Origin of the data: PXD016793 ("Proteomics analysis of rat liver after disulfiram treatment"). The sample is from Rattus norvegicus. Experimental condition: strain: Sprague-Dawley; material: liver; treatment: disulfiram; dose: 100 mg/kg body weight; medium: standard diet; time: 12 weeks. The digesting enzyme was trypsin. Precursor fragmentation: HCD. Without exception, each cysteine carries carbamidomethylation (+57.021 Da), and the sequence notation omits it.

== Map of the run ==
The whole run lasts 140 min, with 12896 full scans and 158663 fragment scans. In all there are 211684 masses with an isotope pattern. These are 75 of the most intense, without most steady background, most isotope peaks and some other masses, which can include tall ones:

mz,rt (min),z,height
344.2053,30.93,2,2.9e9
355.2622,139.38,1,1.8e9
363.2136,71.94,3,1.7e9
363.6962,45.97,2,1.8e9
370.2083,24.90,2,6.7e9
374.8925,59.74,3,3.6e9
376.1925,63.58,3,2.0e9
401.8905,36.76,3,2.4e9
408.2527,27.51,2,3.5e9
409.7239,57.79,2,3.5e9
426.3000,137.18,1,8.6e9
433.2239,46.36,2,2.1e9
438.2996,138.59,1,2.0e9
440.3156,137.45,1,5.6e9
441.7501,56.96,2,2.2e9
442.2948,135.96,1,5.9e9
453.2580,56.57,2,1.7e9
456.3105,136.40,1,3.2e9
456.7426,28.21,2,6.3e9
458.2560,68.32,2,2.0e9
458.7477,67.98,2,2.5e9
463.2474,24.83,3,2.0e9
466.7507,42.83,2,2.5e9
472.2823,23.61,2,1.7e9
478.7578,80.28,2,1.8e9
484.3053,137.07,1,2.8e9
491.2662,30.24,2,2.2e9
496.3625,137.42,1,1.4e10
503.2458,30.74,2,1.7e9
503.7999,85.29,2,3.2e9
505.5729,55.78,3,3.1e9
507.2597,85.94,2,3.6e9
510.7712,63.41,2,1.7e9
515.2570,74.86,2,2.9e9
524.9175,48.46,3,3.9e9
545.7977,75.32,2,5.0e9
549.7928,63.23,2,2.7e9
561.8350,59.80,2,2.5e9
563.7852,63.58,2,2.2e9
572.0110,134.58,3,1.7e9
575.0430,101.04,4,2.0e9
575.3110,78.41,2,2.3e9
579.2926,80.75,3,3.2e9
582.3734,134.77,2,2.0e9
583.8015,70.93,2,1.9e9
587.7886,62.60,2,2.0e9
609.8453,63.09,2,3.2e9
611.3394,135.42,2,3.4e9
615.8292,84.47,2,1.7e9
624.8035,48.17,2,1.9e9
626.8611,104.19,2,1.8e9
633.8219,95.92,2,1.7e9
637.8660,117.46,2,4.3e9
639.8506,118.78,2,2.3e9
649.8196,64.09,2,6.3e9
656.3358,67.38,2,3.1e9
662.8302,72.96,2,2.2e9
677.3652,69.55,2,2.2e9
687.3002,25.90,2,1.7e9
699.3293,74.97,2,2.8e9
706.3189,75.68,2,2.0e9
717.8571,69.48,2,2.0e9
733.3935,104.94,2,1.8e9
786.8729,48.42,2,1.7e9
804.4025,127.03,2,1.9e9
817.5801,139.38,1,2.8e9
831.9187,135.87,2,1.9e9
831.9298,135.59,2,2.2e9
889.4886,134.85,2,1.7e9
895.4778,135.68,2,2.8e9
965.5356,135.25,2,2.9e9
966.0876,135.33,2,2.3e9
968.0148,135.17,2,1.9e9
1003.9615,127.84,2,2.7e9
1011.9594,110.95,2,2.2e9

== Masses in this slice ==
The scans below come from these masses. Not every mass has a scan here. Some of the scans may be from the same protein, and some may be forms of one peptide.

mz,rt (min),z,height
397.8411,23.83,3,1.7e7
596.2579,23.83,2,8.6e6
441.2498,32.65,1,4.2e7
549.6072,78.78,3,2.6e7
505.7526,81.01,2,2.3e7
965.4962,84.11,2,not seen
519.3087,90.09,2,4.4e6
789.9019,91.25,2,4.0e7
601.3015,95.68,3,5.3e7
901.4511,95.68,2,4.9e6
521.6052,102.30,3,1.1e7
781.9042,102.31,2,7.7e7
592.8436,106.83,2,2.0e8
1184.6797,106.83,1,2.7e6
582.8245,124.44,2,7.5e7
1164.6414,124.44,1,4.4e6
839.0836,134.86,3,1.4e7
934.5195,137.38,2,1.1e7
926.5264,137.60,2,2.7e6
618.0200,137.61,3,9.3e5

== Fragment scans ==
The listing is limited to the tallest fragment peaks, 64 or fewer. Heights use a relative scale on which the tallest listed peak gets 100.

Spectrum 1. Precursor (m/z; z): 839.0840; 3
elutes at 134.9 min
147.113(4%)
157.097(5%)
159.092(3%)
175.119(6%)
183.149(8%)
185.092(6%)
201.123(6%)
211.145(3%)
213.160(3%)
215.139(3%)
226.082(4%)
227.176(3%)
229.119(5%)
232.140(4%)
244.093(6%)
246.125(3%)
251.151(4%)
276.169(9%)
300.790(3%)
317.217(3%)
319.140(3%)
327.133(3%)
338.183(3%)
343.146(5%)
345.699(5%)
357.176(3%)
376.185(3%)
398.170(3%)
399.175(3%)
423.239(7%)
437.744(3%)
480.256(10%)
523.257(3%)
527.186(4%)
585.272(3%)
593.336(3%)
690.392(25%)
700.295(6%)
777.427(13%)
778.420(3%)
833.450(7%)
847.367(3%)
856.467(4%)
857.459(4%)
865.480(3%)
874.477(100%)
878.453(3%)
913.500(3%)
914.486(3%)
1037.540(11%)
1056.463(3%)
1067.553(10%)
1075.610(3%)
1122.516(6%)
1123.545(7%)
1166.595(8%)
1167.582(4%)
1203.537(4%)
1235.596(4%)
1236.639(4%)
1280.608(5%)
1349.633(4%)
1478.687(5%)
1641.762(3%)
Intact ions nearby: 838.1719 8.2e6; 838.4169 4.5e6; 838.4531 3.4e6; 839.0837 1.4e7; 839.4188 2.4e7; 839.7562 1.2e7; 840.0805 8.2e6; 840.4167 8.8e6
Best hit: FKFPMNLEDINEYPSPIGFTR
P(correct): 0.99
Source protein: Cytochrome P450 2A2 (Cyp2a2, P15149)
Peaks accounted for: 157.097 -> int(PS-CO), 175.119 -> y1, 183.149 -> int(PI-CO), 185.092 -> int(PS), 201.123 -> int(DI-CO), 211.145 -> int(PI), 226.082 -> int(NE-H2O), 229.119 -> int(DI), 244.093 -> int(NE), 276.169 -> b2, 345.699 -> y6^2+, 357.176 -> int(NLE), 423.239 -> b3, 437.744 -> y8^2+, 480.256 -> y4, 585.272 -> int(PMNLE), 593.336 -> y5, 690.392 -> y6, 700.295 -> int(PMNLED), 777.427 -> y7, 856.467 -> y8-H2O, 857.459 -> y8-NH3, 874.477 -> y8, 878.453 -> b7, 1037.540 -> y9, 1122.516 -> b9, 1166.595 -> y10, 1235.596 -> b10, 1280.608 -> y11, 1349.633 -> b11, 1478.687 -> b12, 1641.762 -> b13

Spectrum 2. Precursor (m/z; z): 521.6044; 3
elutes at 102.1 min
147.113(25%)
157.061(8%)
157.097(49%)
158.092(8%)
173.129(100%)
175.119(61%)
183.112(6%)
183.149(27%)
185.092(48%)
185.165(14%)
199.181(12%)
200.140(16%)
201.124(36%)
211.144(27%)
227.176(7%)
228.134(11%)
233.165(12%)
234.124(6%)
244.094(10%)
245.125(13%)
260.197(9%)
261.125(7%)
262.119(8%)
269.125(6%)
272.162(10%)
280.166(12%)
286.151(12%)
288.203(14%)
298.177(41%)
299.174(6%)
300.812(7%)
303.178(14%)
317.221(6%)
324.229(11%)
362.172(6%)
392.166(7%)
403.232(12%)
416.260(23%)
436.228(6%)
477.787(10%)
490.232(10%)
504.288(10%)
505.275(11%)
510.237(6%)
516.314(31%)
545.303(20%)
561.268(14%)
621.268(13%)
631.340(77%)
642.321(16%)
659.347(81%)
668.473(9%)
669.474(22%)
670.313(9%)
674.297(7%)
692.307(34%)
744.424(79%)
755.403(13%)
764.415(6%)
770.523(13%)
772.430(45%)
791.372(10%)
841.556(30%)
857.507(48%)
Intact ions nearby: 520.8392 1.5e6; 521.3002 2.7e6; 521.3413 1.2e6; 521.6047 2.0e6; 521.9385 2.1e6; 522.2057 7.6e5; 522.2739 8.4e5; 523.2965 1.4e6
Best hit: MPYTQAVINEIQR
P(correct): 0.99
Source protein: Cytochrome P450 2A2 (Cyp2a2, P15149) (or a close relative)
Peaks accounted for: 158.092 -> y1-NH3, 175.119 -> y1, 286.151 -> y2-NH3, 303.178 -> y2, 362.172 -> int(PYT), 392.166 -> b3, 416.260 -> y3, 490.232 -> int(PYTQ), 545.303 -> y4, 561.268 -> int(PYTQA), 621.268 -> b5, 642.321 -> y5-NH3, 659.347 -> y5, 674.297 -> b6-H2O, 692.307 -> b6, 755.403 -> y6-NH3, 772.430 -> y6, 791.372 -> b7
Probably mixed in: SPLLDIVER (2+, m/z 521.30): 185.092 -> b2, 298.177 -> b3, 403.232 -> y3, 516.314 -> y4, 631.340 -> y5, 744.424 -> y6, 857.507 -> y7

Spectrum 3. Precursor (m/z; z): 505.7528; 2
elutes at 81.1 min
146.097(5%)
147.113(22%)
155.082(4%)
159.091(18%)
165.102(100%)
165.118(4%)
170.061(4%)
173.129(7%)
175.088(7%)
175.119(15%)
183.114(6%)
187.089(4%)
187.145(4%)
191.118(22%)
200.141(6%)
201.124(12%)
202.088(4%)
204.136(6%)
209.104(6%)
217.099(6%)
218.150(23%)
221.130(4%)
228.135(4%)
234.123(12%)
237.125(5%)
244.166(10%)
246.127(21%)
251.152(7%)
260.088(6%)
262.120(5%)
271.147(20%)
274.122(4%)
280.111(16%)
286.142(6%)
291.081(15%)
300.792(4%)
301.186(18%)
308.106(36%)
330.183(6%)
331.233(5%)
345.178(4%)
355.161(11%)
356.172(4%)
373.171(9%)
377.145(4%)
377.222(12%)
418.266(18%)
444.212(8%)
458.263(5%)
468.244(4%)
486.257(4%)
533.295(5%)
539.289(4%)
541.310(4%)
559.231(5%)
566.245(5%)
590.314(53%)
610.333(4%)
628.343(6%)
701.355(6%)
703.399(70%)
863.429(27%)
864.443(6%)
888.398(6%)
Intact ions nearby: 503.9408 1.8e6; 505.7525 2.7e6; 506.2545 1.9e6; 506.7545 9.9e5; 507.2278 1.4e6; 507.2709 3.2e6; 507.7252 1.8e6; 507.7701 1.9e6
Best hit: FCLGDSLAK
P(correct): 0.99
Source protein: Cytochrome P450 2A2 (Cyp2a2, P15149)
Peaks accounted for: 147.113 -> y1, 200.141 -> y2-H2O, 201.124 -> y2-NH3, 218.150 -> y2, 260.088 -> int(GDS), 280.111 -> a2, 286.142 -> int(LGD), 308.106 -> b2, 331.233 -> y3, 373.171 -> int(LGDS), 418.266 -> y4, 533.295 -> y5, 590.314 -> y6, 703.399 -> y7, 863.429 -> y8

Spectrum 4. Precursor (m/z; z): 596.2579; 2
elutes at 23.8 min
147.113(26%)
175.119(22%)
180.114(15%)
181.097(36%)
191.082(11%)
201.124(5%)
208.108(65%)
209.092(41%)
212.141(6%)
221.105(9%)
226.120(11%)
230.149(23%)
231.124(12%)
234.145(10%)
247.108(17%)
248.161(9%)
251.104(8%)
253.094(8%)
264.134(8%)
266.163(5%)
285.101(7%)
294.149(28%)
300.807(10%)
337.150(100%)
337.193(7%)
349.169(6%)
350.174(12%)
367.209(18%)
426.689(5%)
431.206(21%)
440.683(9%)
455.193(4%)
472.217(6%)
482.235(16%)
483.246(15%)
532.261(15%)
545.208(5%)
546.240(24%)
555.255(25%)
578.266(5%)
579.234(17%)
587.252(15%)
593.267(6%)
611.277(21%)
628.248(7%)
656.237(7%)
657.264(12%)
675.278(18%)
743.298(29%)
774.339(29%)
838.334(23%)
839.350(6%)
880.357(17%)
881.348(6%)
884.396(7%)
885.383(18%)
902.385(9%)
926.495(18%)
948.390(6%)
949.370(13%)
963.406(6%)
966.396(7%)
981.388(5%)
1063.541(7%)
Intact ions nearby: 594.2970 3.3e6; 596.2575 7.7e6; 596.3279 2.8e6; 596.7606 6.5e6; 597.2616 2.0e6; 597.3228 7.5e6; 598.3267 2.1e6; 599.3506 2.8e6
Best hit: QPQYEDHM[Oxidation]K
P(correct): 0.99
Source protein: Cytochrome P450 2A2 (Cyp2a2, P15149) (or a close relative)
Peaks accounted for: 147.113 -> y1, 208.108 -> b2-H2O, 209.092 -> b2-NH3, 226.120 -> b2, 230.149 -> y2-CH4SO, 253.094 -> int(DH), 285.101 -> int(HM[Oxidation]), 294.149 -> y2, 337.150 -> b3-NH3, 367.209 -> y3-CH4SO, 431.206 -> y3, 440.683 -> b7-H2O^2+, 482.235 -> y4-CH4SO, 546.240 -> y4, 587.252 -> p-H2O^2+, 611.277 -> y5-CH4SO, 657.264 -> y5-H2O, 675.278 -> y5, 743.298 -> b6-H2O, 774.339 -> y6-CH4SO, 838.334 -> y6, 880.357 -> b7-H2O, 881.348 -> b7-NH3, 948.390 -> y7-H2O, 949.370 -> y7-NH3, 966.396 -> y7

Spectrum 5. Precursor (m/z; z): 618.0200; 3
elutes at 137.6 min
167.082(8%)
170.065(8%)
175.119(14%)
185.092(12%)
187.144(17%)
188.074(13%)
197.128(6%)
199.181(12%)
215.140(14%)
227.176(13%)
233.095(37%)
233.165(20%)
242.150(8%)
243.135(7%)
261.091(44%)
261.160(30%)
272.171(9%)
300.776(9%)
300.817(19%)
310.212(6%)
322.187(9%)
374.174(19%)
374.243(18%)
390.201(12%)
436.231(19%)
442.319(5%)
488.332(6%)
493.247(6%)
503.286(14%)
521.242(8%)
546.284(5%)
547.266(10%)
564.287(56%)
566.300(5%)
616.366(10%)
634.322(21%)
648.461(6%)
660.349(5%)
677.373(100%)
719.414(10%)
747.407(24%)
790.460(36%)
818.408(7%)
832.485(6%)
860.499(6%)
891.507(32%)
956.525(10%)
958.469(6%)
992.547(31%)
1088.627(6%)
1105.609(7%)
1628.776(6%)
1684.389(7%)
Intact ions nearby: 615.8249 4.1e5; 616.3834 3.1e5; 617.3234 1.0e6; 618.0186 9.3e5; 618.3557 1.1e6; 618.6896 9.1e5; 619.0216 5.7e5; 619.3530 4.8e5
Best hit: MELFLLLTTILQNFR
P(correct): 0.99
Source protein: Cytochrome P450 2A2 (Cyp2a2, P15149) (or a close relative)
Peaks accounted for: 175.119 -> y1, 187.144 -> int(LT-CO), 197.128 -> int(LT-H2O), 199.181 -> int(LL-CO), 215.140 -> int(LT), 227.176 -> int(LL), 233.095 -> a2, 233.165 -> int(LF-CO), 242.150 -> int(LQ), 243.135 -> int(EL), 261.091 -> b2, 261.160 -> int(LF), 322.187 -> y2, 374.174 -> b3, 374.243 -> int(LFL), 390.201 -> int(ELF), 436.231 -> y3, 493.247 -> a4, 503.286 -> int(ELFL), 521.242 -> b4, 547.266 -> y4-NH3, 564.287 -> y4, 634.322 -> b5, 660.349 -> y5-NH3, 677.373 -> y5, 719.414 -> a6, 747.407 -> b6, 790.460 -> y6, 860.499 -> b7, 891.507 -> y7, 992.547 -> y8, 1088.627 -> y9-NH3

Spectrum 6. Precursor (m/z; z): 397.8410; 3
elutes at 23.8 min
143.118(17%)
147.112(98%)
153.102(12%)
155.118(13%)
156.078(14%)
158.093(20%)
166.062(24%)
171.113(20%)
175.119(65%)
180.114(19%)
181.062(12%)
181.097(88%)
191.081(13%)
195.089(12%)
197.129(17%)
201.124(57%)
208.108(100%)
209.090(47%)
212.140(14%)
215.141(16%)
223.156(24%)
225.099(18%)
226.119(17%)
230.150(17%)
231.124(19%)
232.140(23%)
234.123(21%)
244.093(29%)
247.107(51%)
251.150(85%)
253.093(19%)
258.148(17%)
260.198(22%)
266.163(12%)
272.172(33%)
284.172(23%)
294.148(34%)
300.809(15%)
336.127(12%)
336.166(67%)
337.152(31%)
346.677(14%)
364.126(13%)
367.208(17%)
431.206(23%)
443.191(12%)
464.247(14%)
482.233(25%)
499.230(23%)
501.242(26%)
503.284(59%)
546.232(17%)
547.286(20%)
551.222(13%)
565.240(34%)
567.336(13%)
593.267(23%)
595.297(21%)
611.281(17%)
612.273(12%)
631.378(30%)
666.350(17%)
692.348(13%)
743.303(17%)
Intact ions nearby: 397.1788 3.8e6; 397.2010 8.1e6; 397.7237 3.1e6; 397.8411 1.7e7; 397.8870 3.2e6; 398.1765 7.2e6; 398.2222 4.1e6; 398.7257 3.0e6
Same neutral mass as scan 4, at another charge and at about the same time. Shared peaks include scan 4's b2, y1, y2, y3 and y4.
Best hit: QPQYEDHM[Oxidation]K
P(correct): 0.98
Source protein: Cytochrome P450 2A2 (Cyp2a2, P15149) (or a close relative)
Peaks accounted for: 147.112 -> y1, 208.108 -> b2-H2O, 209.090 -> b2-NH3, 226.119 -> b2, 230.150 -> y2-CH4SO, 294.148 -> y2, 336.166 -> b3-H2O, 337.152 -> b3-NH3, 367.208 -> y3-CH4SO, 431.206 -> y3, 482.233 -> y4-CH4SO, 499.230 -> b4-H2O, 546.232 -> y4, 611.281 -> y5-CH4SO, 743.303 -> b6-H2O

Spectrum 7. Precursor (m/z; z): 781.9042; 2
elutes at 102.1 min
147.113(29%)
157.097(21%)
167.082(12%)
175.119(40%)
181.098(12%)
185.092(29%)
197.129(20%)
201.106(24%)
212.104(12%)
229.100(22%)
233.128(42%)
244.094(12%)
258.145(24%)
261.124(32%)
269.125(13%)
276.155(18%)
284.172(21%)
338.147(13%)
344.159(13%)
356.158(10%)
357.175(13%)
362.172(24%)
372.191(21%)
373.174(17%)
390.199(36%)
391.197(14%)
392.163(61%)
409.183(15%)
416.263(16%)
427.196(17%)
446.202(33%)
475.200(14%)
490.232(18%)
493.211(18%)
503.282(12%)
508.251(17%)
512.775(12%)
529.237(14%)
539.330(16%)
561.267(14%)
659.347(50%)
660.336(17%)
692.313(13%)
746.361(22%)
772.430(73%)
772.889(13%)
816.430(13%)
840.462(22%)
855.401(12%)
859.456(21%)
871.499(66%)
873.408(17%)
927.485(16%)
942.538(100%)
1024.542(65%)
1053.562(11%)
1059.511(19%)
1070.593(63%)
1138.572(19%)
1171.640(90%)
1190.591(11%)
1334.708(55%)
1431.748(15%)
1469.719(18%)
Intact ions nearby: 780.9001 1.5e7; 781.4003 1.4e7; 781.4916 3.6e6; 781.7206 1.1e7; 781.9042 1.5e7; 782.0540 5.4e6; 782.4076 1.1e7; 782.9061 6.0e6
Same neutral mass as scan 2, at another charge and at about the same time. Shared peaks include that scan's b3, b6, y1, y3, y5 and y6.
Best hit: MPYTQAVINEIQR
P(correct): 0.99
Source protein: Cytochrome P450 2A2 (Cyp2a2, P15149) (or a close relative)
Peaks accounted for: 175.119 -> y1, 201.106 -> a2, 229.100 -> b2, 233.128 -> int(PY-CO), 244.094 -> int(NE), 261.124 -> int(PY), 344.159 -> int(PYT-H2O), 357.175 -> int(INE), 362.172 -> int(PYT), 392.163 -> b3, 416.263 -> y3, 475.200 -> b4-H2O, 490.232 -> int(PYTQ), 493.211 -> b4, 561.267 -> int(PYTQA), 659.347 -> y5, 660.336 -> int(PYTQAV), 692.313 -> b6, 772.430 -> y6, 772.889 -> p-H2O^2+, 871.499 -> y7, 942.538 -> y8, 1053.562 -> y9-NH3, 1070.593 -> y9, 1171.640 -> y10, 1334.708 -> y11, 1431.748 -> y12
Probably mixed in: GGPGSAVSPYPSFNPSSDVAALHK (3+, m/z 781.39): 147.113 -> y1, 212.104 -> b3, 269.125 -> b4, 284.172 -> y2, 356.158 -> b5, 427.196 -> b6, 539.330 -> y5, 840.462 -> y8, 873.408 -> b10, 927.485 -> y9, 1024.542 -> y10

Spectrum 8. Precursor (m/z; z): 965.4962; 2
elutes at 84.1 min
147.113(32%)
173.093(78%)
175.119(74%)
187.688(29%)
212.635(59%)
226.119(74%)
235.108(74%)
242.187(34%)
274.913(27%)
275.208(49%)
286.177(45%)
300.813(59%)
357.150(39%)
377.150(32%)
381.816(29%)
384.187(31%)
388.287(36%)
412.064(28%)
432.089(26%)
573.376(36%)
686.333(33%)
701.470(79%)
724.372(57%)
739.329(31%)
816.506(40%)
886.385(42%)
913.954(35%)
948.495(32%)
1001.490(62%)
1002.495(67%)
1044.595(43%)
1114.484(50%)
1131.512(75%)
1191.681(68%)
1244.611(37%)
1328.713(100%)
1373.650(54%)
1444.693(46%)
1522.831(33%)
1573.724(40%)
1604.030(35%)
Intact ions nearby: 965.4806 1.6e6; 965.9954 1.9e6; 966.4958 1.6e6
Best hit: DFNPQHFLDDKGQLKK
P(correct): 0.99
Source protein: Cytochrome P450 2A2 (Cyp2a2, P15149)
Peaks accounted for: 147.113 -> y1, 235.108 -> a2, 275.208 -> y2, 377.150 -> b3, 388.287 -> y3, 573.376 -> y5, 701.470 -> y6, 739.329 -> b6, 816.506 -> y7, 886.385 -> b7, 1044.595 -> y9, 1114.484 -> b9, 1191.681 -> y10, 1328.713 -> y11

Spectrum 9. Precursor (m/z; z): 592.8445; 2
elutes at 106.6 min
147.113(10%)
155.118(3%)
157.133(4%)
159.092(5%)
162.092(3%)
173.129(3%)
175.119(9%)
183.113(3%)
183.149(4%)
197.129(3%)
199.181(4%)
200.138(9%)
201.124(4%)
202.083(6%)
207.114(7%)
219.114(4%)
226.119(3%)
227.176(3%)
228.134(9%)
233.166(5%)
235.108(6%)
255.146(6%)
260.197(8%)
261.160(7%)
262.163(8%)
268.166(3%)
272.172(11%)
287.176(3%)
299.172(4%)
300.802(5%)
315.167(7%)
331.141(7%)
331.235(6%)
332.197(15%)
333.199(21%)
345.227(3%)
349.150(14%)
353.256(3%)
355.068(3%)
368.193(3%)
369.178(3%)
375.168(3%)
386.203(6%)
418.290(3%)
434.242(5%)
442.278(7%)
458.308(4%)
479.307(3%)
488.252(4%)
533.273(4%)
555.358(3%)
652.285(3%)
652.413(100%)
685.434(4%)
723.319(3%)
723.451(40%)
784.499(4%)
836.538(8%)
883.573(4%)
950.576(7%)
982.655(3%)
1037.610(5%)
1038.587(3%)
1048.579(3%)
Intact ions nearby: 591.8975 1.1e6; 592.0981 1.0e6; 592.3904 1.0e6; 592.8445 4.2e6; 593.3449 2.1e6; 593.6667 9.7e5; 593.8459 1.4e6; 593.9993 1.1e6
Best hit: FSNLAPLGIPR
P(correct): 0.99
Source protein: Cytochrome P450 2A2 (Cyp2a2, P15149) (or a close relative)
Peaks accounted for: 175.119 -> y1, 200.138 -> int(NL-CO), 202.083 -> int(SN), 207.114 -> a2, 228.134 -> int(NL), 235.108 -> b2, 255.146 -> y2-NH3, 268.166 -> int(PLG), 272.172 -> y2, 299.172 -> int(NLA), 315.167 -> int(SNL), 331.141 -> b3-H2O, 349.150 -> b3, 386.203 -> int(SNLA), 442.278 -> y4, 533.273 -> b5, 555.358 -> y5, 652.413 -> y6, 723.451 -> y7, 836.538 -> y8, 950.576 -> y9, 1037.610 -> y10

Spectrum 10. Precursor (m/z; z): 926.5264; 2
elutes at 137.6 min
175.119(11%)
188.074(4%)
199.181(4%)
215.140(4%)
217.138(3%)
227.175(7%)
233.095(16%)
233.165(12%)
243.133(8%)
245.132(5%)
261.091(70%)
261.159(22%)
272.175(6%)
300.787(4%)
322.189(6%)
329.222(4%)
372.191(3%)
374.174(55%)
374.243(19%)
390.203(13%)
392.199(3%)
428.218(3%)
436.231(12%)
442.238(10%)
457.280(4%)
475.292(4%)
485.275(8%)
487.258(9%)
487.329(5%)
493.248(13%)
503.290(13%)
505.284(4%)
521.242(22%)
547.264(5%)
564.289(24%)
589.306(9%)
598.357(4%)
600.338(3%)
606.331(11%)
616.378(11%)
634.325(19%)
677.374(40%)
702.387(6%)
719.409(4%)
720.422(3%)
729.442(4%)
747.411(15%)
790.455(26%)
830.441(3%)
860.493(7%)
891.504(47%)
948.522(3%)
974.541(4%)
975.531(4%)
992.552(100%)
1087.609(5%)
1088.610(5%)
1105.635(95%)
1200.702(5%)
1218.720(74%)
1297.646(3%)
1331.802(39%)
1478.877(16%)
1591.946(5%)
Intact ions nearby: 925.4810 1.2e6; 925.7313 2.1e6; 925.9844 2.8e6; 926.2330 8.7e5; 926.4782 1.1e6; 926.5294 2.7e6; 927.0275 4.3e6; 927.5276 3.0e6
The same neutral mass as scan 5, at another charge and at about the same time. Shared peaks include scan 5's y1, y2, y3, y4, y5, y6, y7 and y8.
Best hit: MELFLLLTTILQNFR
P(correct): 0.99
Source protein: Cytochrome P450 2A2 (Cyp2a2, P15149) (or a close relative)
Peaks accounted for: 175.119 -> y1, 199.181 -> int(LL-CO), 215.140 -> int(LT), 227.175 -> int(LL), 233.095 -> a2, 233.165 -> int(LF-CO), 243.133 -> int(EL), 261.091 -> b2, 261.159 -> int(LF), 322.189 -> y2, 372.191 -> int(ELF-H2O), 374.174 -> b3, 374.243 -> int(LFL), 390.203 -> int(ELF), 436.231 -> y3, 487.329 -> int(LFLL), 493.248 -> a4, 521.242 -> b4, 547.264 -> y4-NH3, 564.289 -> y4, 606.331 -> a5, 634.325 -> b5, 677.374 -> y5, 747.411 -> b6, 790.455 -> y6, 860.493 -> b7, 891.504 -> y7, 974.541 -> y8-H2O, 975.531 -> y8-NH3, 992.552 -> y8, 1088.610 -> y9-NH3, 1105.635 -> y9, 1200.702 -> y10-H2O, 1218.720 -> y10, 1331.802 -> y11, 1478.877 -> y12, 1591.946 -> y13

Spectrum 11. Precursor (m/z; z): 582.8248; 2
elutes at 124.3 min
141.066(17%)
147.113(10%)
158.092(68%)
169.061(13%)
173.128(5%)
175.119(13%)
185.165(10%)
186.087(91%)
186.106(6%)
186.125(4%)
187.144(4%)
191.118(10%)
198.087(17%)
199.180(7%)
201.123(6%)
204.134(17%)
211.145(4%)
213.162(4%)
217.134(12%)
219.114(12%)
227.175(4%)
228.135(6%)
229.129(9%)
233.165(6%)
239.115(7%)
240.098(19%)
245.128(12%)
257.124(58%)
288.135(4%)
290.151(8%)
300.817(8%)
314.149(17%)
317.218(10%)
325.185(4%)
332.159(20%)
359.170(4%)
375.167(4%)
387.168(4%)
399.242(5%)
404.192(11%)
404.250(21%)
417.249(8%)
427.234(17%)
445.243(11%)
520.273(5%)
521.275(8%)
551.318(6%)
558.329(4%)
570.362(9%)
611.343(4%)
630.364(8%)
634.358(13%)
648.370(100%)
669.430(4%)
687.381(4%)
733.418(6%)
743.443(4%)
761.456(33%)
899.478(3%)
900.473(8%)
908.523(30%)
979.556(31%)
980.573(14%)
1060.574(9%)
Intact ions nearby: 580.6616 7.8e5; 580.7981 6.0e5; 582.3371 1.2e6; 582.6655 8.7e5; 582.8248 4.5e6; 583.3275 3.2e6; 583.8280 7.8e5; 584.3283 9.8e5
Best hit: NAAFLPFSIGK
P(correct): 0.99
Source protein: Cytochrome P450 2A2 (Cyp2a2, P15149)
Peaks accounted for: 147.113 -> y1, 158.092 -> a2, 169.061 -> b2-NH3, 173.128 -> int(SI-CO), 186.087 -> b2, 186.125 -> y2-H2O, 191.118 -> int(AF-CO), 201.123 -> int(SI), 204.134 -> y2, 211.145 -> int(LP), 217.134 -> int(PF-CO), 219.114 -> int(AF), 229.129 -> a3, 239.115 -> b3-H2O, 240.098 -> b3-NH3, 245.128 -> int(PF), 257.124 -> b3, 290.151 -> int(AAF), 314.149 -> int(PFS-H2O), 317.218 -> y3, 332.159 -> int(PFS), 387.168 -> b4-NH3, 404.192 -> b4, 404.250 -> y4, 445.243 -> int(LPFS), 551.318 -> y5, 630.364 -> y6-H2O, 648.370 -> y6, 743.443 -> y7-H2O, 761.456 -> y7, 908.523 -> y8, 979.556 -> y9

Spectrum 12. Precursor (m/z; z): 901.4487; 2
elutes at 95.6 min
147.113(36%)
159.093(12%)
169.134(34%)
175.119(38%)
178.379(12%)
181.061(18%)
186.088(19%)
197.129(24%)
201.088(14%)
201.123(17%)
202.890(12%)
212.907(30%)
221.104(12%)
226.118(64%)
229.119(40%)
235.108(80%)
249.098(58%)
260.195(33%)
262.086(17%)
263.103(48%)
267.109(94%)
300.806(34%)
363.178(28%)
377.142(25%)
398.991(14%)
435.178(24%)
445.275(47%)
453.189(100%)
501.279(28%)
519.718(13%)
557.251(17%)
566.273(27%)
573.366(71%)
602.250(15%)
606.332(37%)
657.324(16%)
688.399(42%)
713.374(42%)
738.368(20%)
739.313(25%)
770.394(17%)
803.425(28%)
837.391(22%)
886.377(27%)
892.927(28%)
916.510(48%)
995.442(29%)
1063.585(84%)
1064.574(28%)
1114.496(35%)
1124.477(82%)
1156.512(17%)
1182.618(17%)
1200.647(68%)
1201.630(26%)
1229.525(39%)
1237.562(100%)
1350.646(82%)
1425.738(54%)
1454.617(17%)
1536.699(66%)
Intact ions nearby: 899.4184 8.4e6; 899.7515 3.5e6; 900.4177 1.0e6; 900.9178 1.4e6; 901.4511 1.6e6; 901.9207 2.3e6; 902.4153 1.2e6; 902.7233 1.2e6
Compared with scan 8, this peptide measures about 128.10 Da lighter. The peaks in common include scan 8's b3, b6, b7, b9 and y1. Moved by the same mass: scan 8's y3 to 260.195 (y2 here), y5 to 445.275 (y4 here), y6 to 573.366 (y5 here), y7 to 688.399 (y6 here), y9 to 916.510 (y8 here).
Best hit: DFNPQHFLDDKGQLK
P(correct): 0.99
Source protein: Cytochrome P450 2A2 (Cyp2a2, P15149)
Peaks accounted for: 147.113 -> y1, 186.088 -> int(GQ), 201.123 -> int(LD-CO), 226.118 -> int(PQ), 229.119 -> int(LD), 235.108 -> a2, 260.195 -> y2, 263.103 -> b2, 363.178 -> int(PQH), 377.142 -> b3, 435.178 -> b7-NH3^2+, 445.275 -> y4, 573.366 -> y5, 602.250 -> b5, 688.399 -> y6, 713.374 -> y12^2+, 739.313 -> b6, 770.394 -> y13^2+, 803.425 -> y7, 886.377 -> b7, 892.927 -> p-NH3^2+, 916.510 -> y8, 1063.585 -> y9, 1114.496 -> b9, 1182.618 -> y10-H2O, 1200.647 -> y10, 1229.525 -> b10, 1425.738 -> y12

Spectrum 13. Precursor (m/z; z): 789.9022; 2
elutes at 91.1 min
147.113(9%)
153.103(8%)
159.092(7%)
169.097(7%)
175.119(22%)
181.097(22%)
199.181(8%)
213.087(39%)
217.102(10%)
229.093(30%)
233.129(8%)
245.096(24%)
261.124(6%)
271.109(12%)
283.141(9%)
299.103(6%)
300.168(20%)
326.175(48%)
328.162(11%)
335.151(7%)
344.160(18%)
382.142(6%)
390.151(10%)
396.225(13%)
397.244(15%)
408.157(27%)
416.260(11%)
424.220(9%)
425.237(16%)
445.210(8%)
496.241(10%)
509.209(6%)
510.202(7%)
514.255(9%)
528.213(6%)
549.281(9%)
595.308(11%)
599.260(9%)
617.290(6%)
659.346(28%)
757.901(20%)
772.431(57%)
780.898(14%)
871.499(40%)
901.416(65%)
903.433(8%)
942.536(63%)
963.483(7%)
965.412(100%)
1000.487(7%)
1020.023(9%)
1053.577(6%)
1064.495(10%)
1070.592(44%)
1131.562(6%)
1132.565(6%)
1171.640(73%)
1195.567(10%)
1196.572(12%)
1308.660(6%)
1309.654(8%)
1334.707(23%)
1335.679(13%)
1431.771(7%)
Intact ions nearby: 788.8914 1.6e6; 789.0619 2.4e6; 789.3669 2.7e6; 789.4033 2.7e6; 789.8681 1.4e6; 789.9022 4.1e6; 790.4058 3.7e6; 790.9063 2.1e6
Relative to scan 7, the neutral mass is about 16.00 Da heavier. Shared peaks include scan 7's y5, y6, y7, y8, y9, y10, y11 and y12. Moved by the same mass: that scan's b2 to 245.096, b3 to 408.157, b4 to 509.209.
Best hit: M[Oxidation]PYTQAVINEIQR
P(correct): 0.99
Source protein: Cytochrome P450 2A2 (Cyp2a2, P15149) (or a close relative)
Peaks accounted for: 175.119 -> y1, 181.097 -> b2-CH4SO, 217.102 -> a2, 233.129 -> int(PY-CO), 245.096 -> b2, 261.124 -> int(PY), 344.160 -> b3-CH4SO, 390.151 -> b3-H2O, 408.157 -> b3, 416.260 -> y3, 445.210 -> b4-CH4SO, 509.209 -> b4, 659.346 -> y5, 757.901 -> p-CH4SO^2+, 772.431 -> y6, 780.898 -> p-H2O^2+, 871.499 -> y7, 903.433 -> b8-NH3, 942.536 -> y8, 1053.577 -> y9-NH3, 1070.592 -> y9, 1171.640 -> y10, 1334.707 -> y11, 1431.771 -> y12

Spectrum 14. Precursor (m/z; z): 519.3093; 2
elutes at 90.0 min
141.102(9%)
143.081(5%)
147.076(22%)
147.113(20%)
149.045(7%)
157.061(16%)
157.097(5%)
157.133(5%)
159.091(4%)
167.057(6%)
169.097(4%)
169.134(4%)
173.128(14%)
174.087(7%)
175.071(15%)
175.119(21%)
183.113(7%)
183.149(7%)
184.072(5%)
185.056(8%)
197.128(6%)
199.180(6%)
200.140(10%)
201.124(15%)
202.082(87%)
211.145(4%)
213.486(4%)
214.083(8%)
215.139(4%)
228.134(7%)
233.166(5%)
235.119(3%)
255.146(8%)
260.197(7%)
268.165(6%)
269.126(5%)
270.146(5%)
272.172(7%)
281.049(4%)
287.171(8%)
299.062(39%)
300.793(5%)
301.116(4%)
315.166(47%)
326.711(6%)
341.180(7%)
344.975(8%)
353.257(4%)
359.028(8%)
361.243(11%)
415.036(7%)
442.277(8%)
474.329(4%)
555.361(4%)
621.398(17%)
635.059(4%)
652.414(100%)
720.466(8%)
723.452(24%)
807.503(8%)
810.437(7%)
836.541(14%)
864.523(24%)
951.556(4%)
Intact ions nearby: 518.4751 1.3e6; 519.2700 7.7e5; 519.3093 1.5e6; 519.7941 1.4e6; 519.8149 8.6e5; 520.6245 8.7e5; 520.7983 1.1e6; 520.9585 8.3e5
Relative to scan 9, the neutral mass is about 147.07 Da lighter. Recurring here: scan 9's y1, y2, y4, y5, y6, y7 and y8. Shifted by that mass: that scan's b3 to 202.082 (b2 here).
Best hit: SNLAPLGIPR
P(correct): 0.99
Source protein: Cytochrome P450 2A2 (Cyp2a2, P15149) (or a close relative)
Peaks accounted for: 141.102 -> int(AP-CO), 169.097 -> int(AP), 174.087 -> a2, 175.119 -> y1, 183.149 -> int(PL-CO), 184.072 -> b2-H2O, 185.056 -> b2-NH3, 200.140 -> int(NL-CO), 202.082 -> b2, 211.145 -> int(PL), 228.134 -> int(NL), 255.146 -> y2-NH3, 268.165 -> int(PLG), 272.172 -> y2, 287.171 -> a3, 315.166 -> b3, 326.711 -> y6^2+, 442.277 -> y4, 555.361 -> y5, 652.414 -> y6, 723.452 -> y7, 836.541 -> y8

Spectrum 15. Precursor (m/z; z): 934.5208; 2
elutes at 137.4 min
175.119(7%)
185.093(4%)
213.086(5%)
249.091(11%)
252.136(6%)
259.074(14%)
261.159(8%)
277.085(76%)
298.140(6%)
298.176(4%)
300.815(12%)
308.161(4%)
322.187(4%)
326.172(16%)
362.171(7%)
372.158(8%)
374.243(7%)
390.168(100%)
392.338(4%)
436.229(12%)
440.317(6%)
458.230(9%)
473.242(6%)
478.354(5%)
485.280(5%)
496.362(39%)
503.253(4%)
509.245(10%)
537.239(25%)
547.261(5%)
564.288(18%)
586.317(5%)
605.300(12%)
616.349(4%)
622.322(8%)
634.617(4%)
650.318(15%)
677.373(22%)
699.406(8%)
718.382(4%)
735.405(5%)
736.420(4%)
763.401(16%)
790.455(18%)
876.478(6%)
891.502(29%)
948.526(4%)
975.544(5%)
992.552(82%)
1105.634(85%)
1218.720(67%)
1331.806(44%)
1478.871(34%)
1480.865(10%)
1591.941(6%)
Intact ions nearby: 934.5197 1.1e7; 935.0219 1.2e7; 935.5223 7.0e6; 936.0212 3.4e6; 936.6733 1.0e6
Relative to scan 10, the neutral mass is about 15.99 Da heavier. Shared peaks include that scan's y6, y7, y8, y9, y10, y11, y12 and y13. Shifted by that mass: that scan's b2 to 277.085, b3 to 390.168, b4 to 537.239, b5 to 650.318, b6 to 763.401.
Best hit: M[Oxidation]ELFLLLTTILQNFR
P(correct): 0.99
Source protein: Cytochrome P450 2A2 (Cyp2a2, P15149) (or a close relative)
Peaks accounted for: 175.119 -> y1, 213.086 -> b2-CH4SO, 249.091 -> a2, 259.074 -> b2-H2O, 261.159 -> int(LF), 277.085 -> b2, 322.187 -> y2, 326.172 -> b3-CH4SO, 362.171 -> a3, 372.158 -> b3-H2O, 374.243 -> int(LFL), 390.168 -> b3, 436.229 -> y3, 473.242 -> b4-CH4SO, 509.245 -> a4, 537.239 -> b4, 547.261 -> y4-NH3, 564.288 -> y4, 622.322 -> a5, 650.318 -> b5, 677.373 -> y5, 699.406 -> b6-CH4SO, 735.405 -> a6, 763.401 -> b6, 790.455 -> y6, 891.502 -> y7, 992.552 -> y8, 1105.634 -> y9, 1218.720 -> y10, 1331.806 -> y11, 1478.871 -> y12, 1591.941 -> y13

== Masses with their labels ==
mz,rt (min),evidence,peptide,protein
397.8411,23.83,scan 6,QPQYEDHM[Oxidation]K,Cyp2a2 (or a close relative)
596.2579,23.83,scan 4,QPQYEDHM[Oxidation]K,Cyp2a2 (or a close relative)
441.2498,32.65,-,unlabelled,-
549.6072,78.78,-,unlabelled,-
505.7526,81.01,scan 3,FCLGDSLAK,Cyp2a2
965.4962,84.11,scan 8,DFNPQHFLDDKGQLKK,Cyp2a2
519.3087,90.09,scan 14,SNLAPLGIPR,Cyp2a2 (or a close relative)
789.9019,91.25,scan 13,M[Oxidation]PYTQAVINEIQR,Cyp2a2 (or a close relative)
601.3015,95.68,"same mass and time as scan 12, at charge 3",DFNPQHFLDDKGQLK,Cyp2a2
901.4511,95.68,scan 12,DFNPQHFLDDKGQLK,Cyp2a2
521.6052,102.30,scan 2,MPYTQAVINEIQR,Cyp2a2 (or a close relative)
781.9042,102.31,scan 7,MPYTQAVINEIQR,Cyp2a2 (or a close relative)
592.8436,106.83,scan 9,FSNLAPLGIPR,Cyp2a2 (or a close relative)
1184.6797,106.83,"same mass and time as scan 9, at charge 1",FSNLAPLGIPR,Cyp2a2 (or a close relative)
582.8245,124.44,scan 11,NAAFLPFSIGK,Cyp2a2
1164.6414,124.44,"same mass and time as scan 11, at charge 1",NAAFLPFSIGK,Cyp2a2
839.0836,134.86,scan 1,FKFPMNLEDINEYPSPIGFTR,Cyp2a2
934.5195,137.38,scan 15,M[Oxidation]ELFLLLTTILQNFR,Cyp2a2 (or a close relative)
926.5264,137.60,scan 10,MELFLLLTTILQNFR,Cyp2a2 (or a close relative)
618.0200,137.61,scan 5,MELFLLLTTILQNFR,Cyp2a2 (or a close relative)

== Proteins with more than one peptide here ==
- Scans 1, 2, 3, 4, 5, 6, 7, 8, 9, 10, 11, 12, 13, 14 and 15: 10 peptides of Cytochrome P450 2A2 (Cyp2a2, P15149). These scans cover residues 338-370, 408-434 and 436-480 of its 492 residues. 5 of the peptides could also come from a close relative.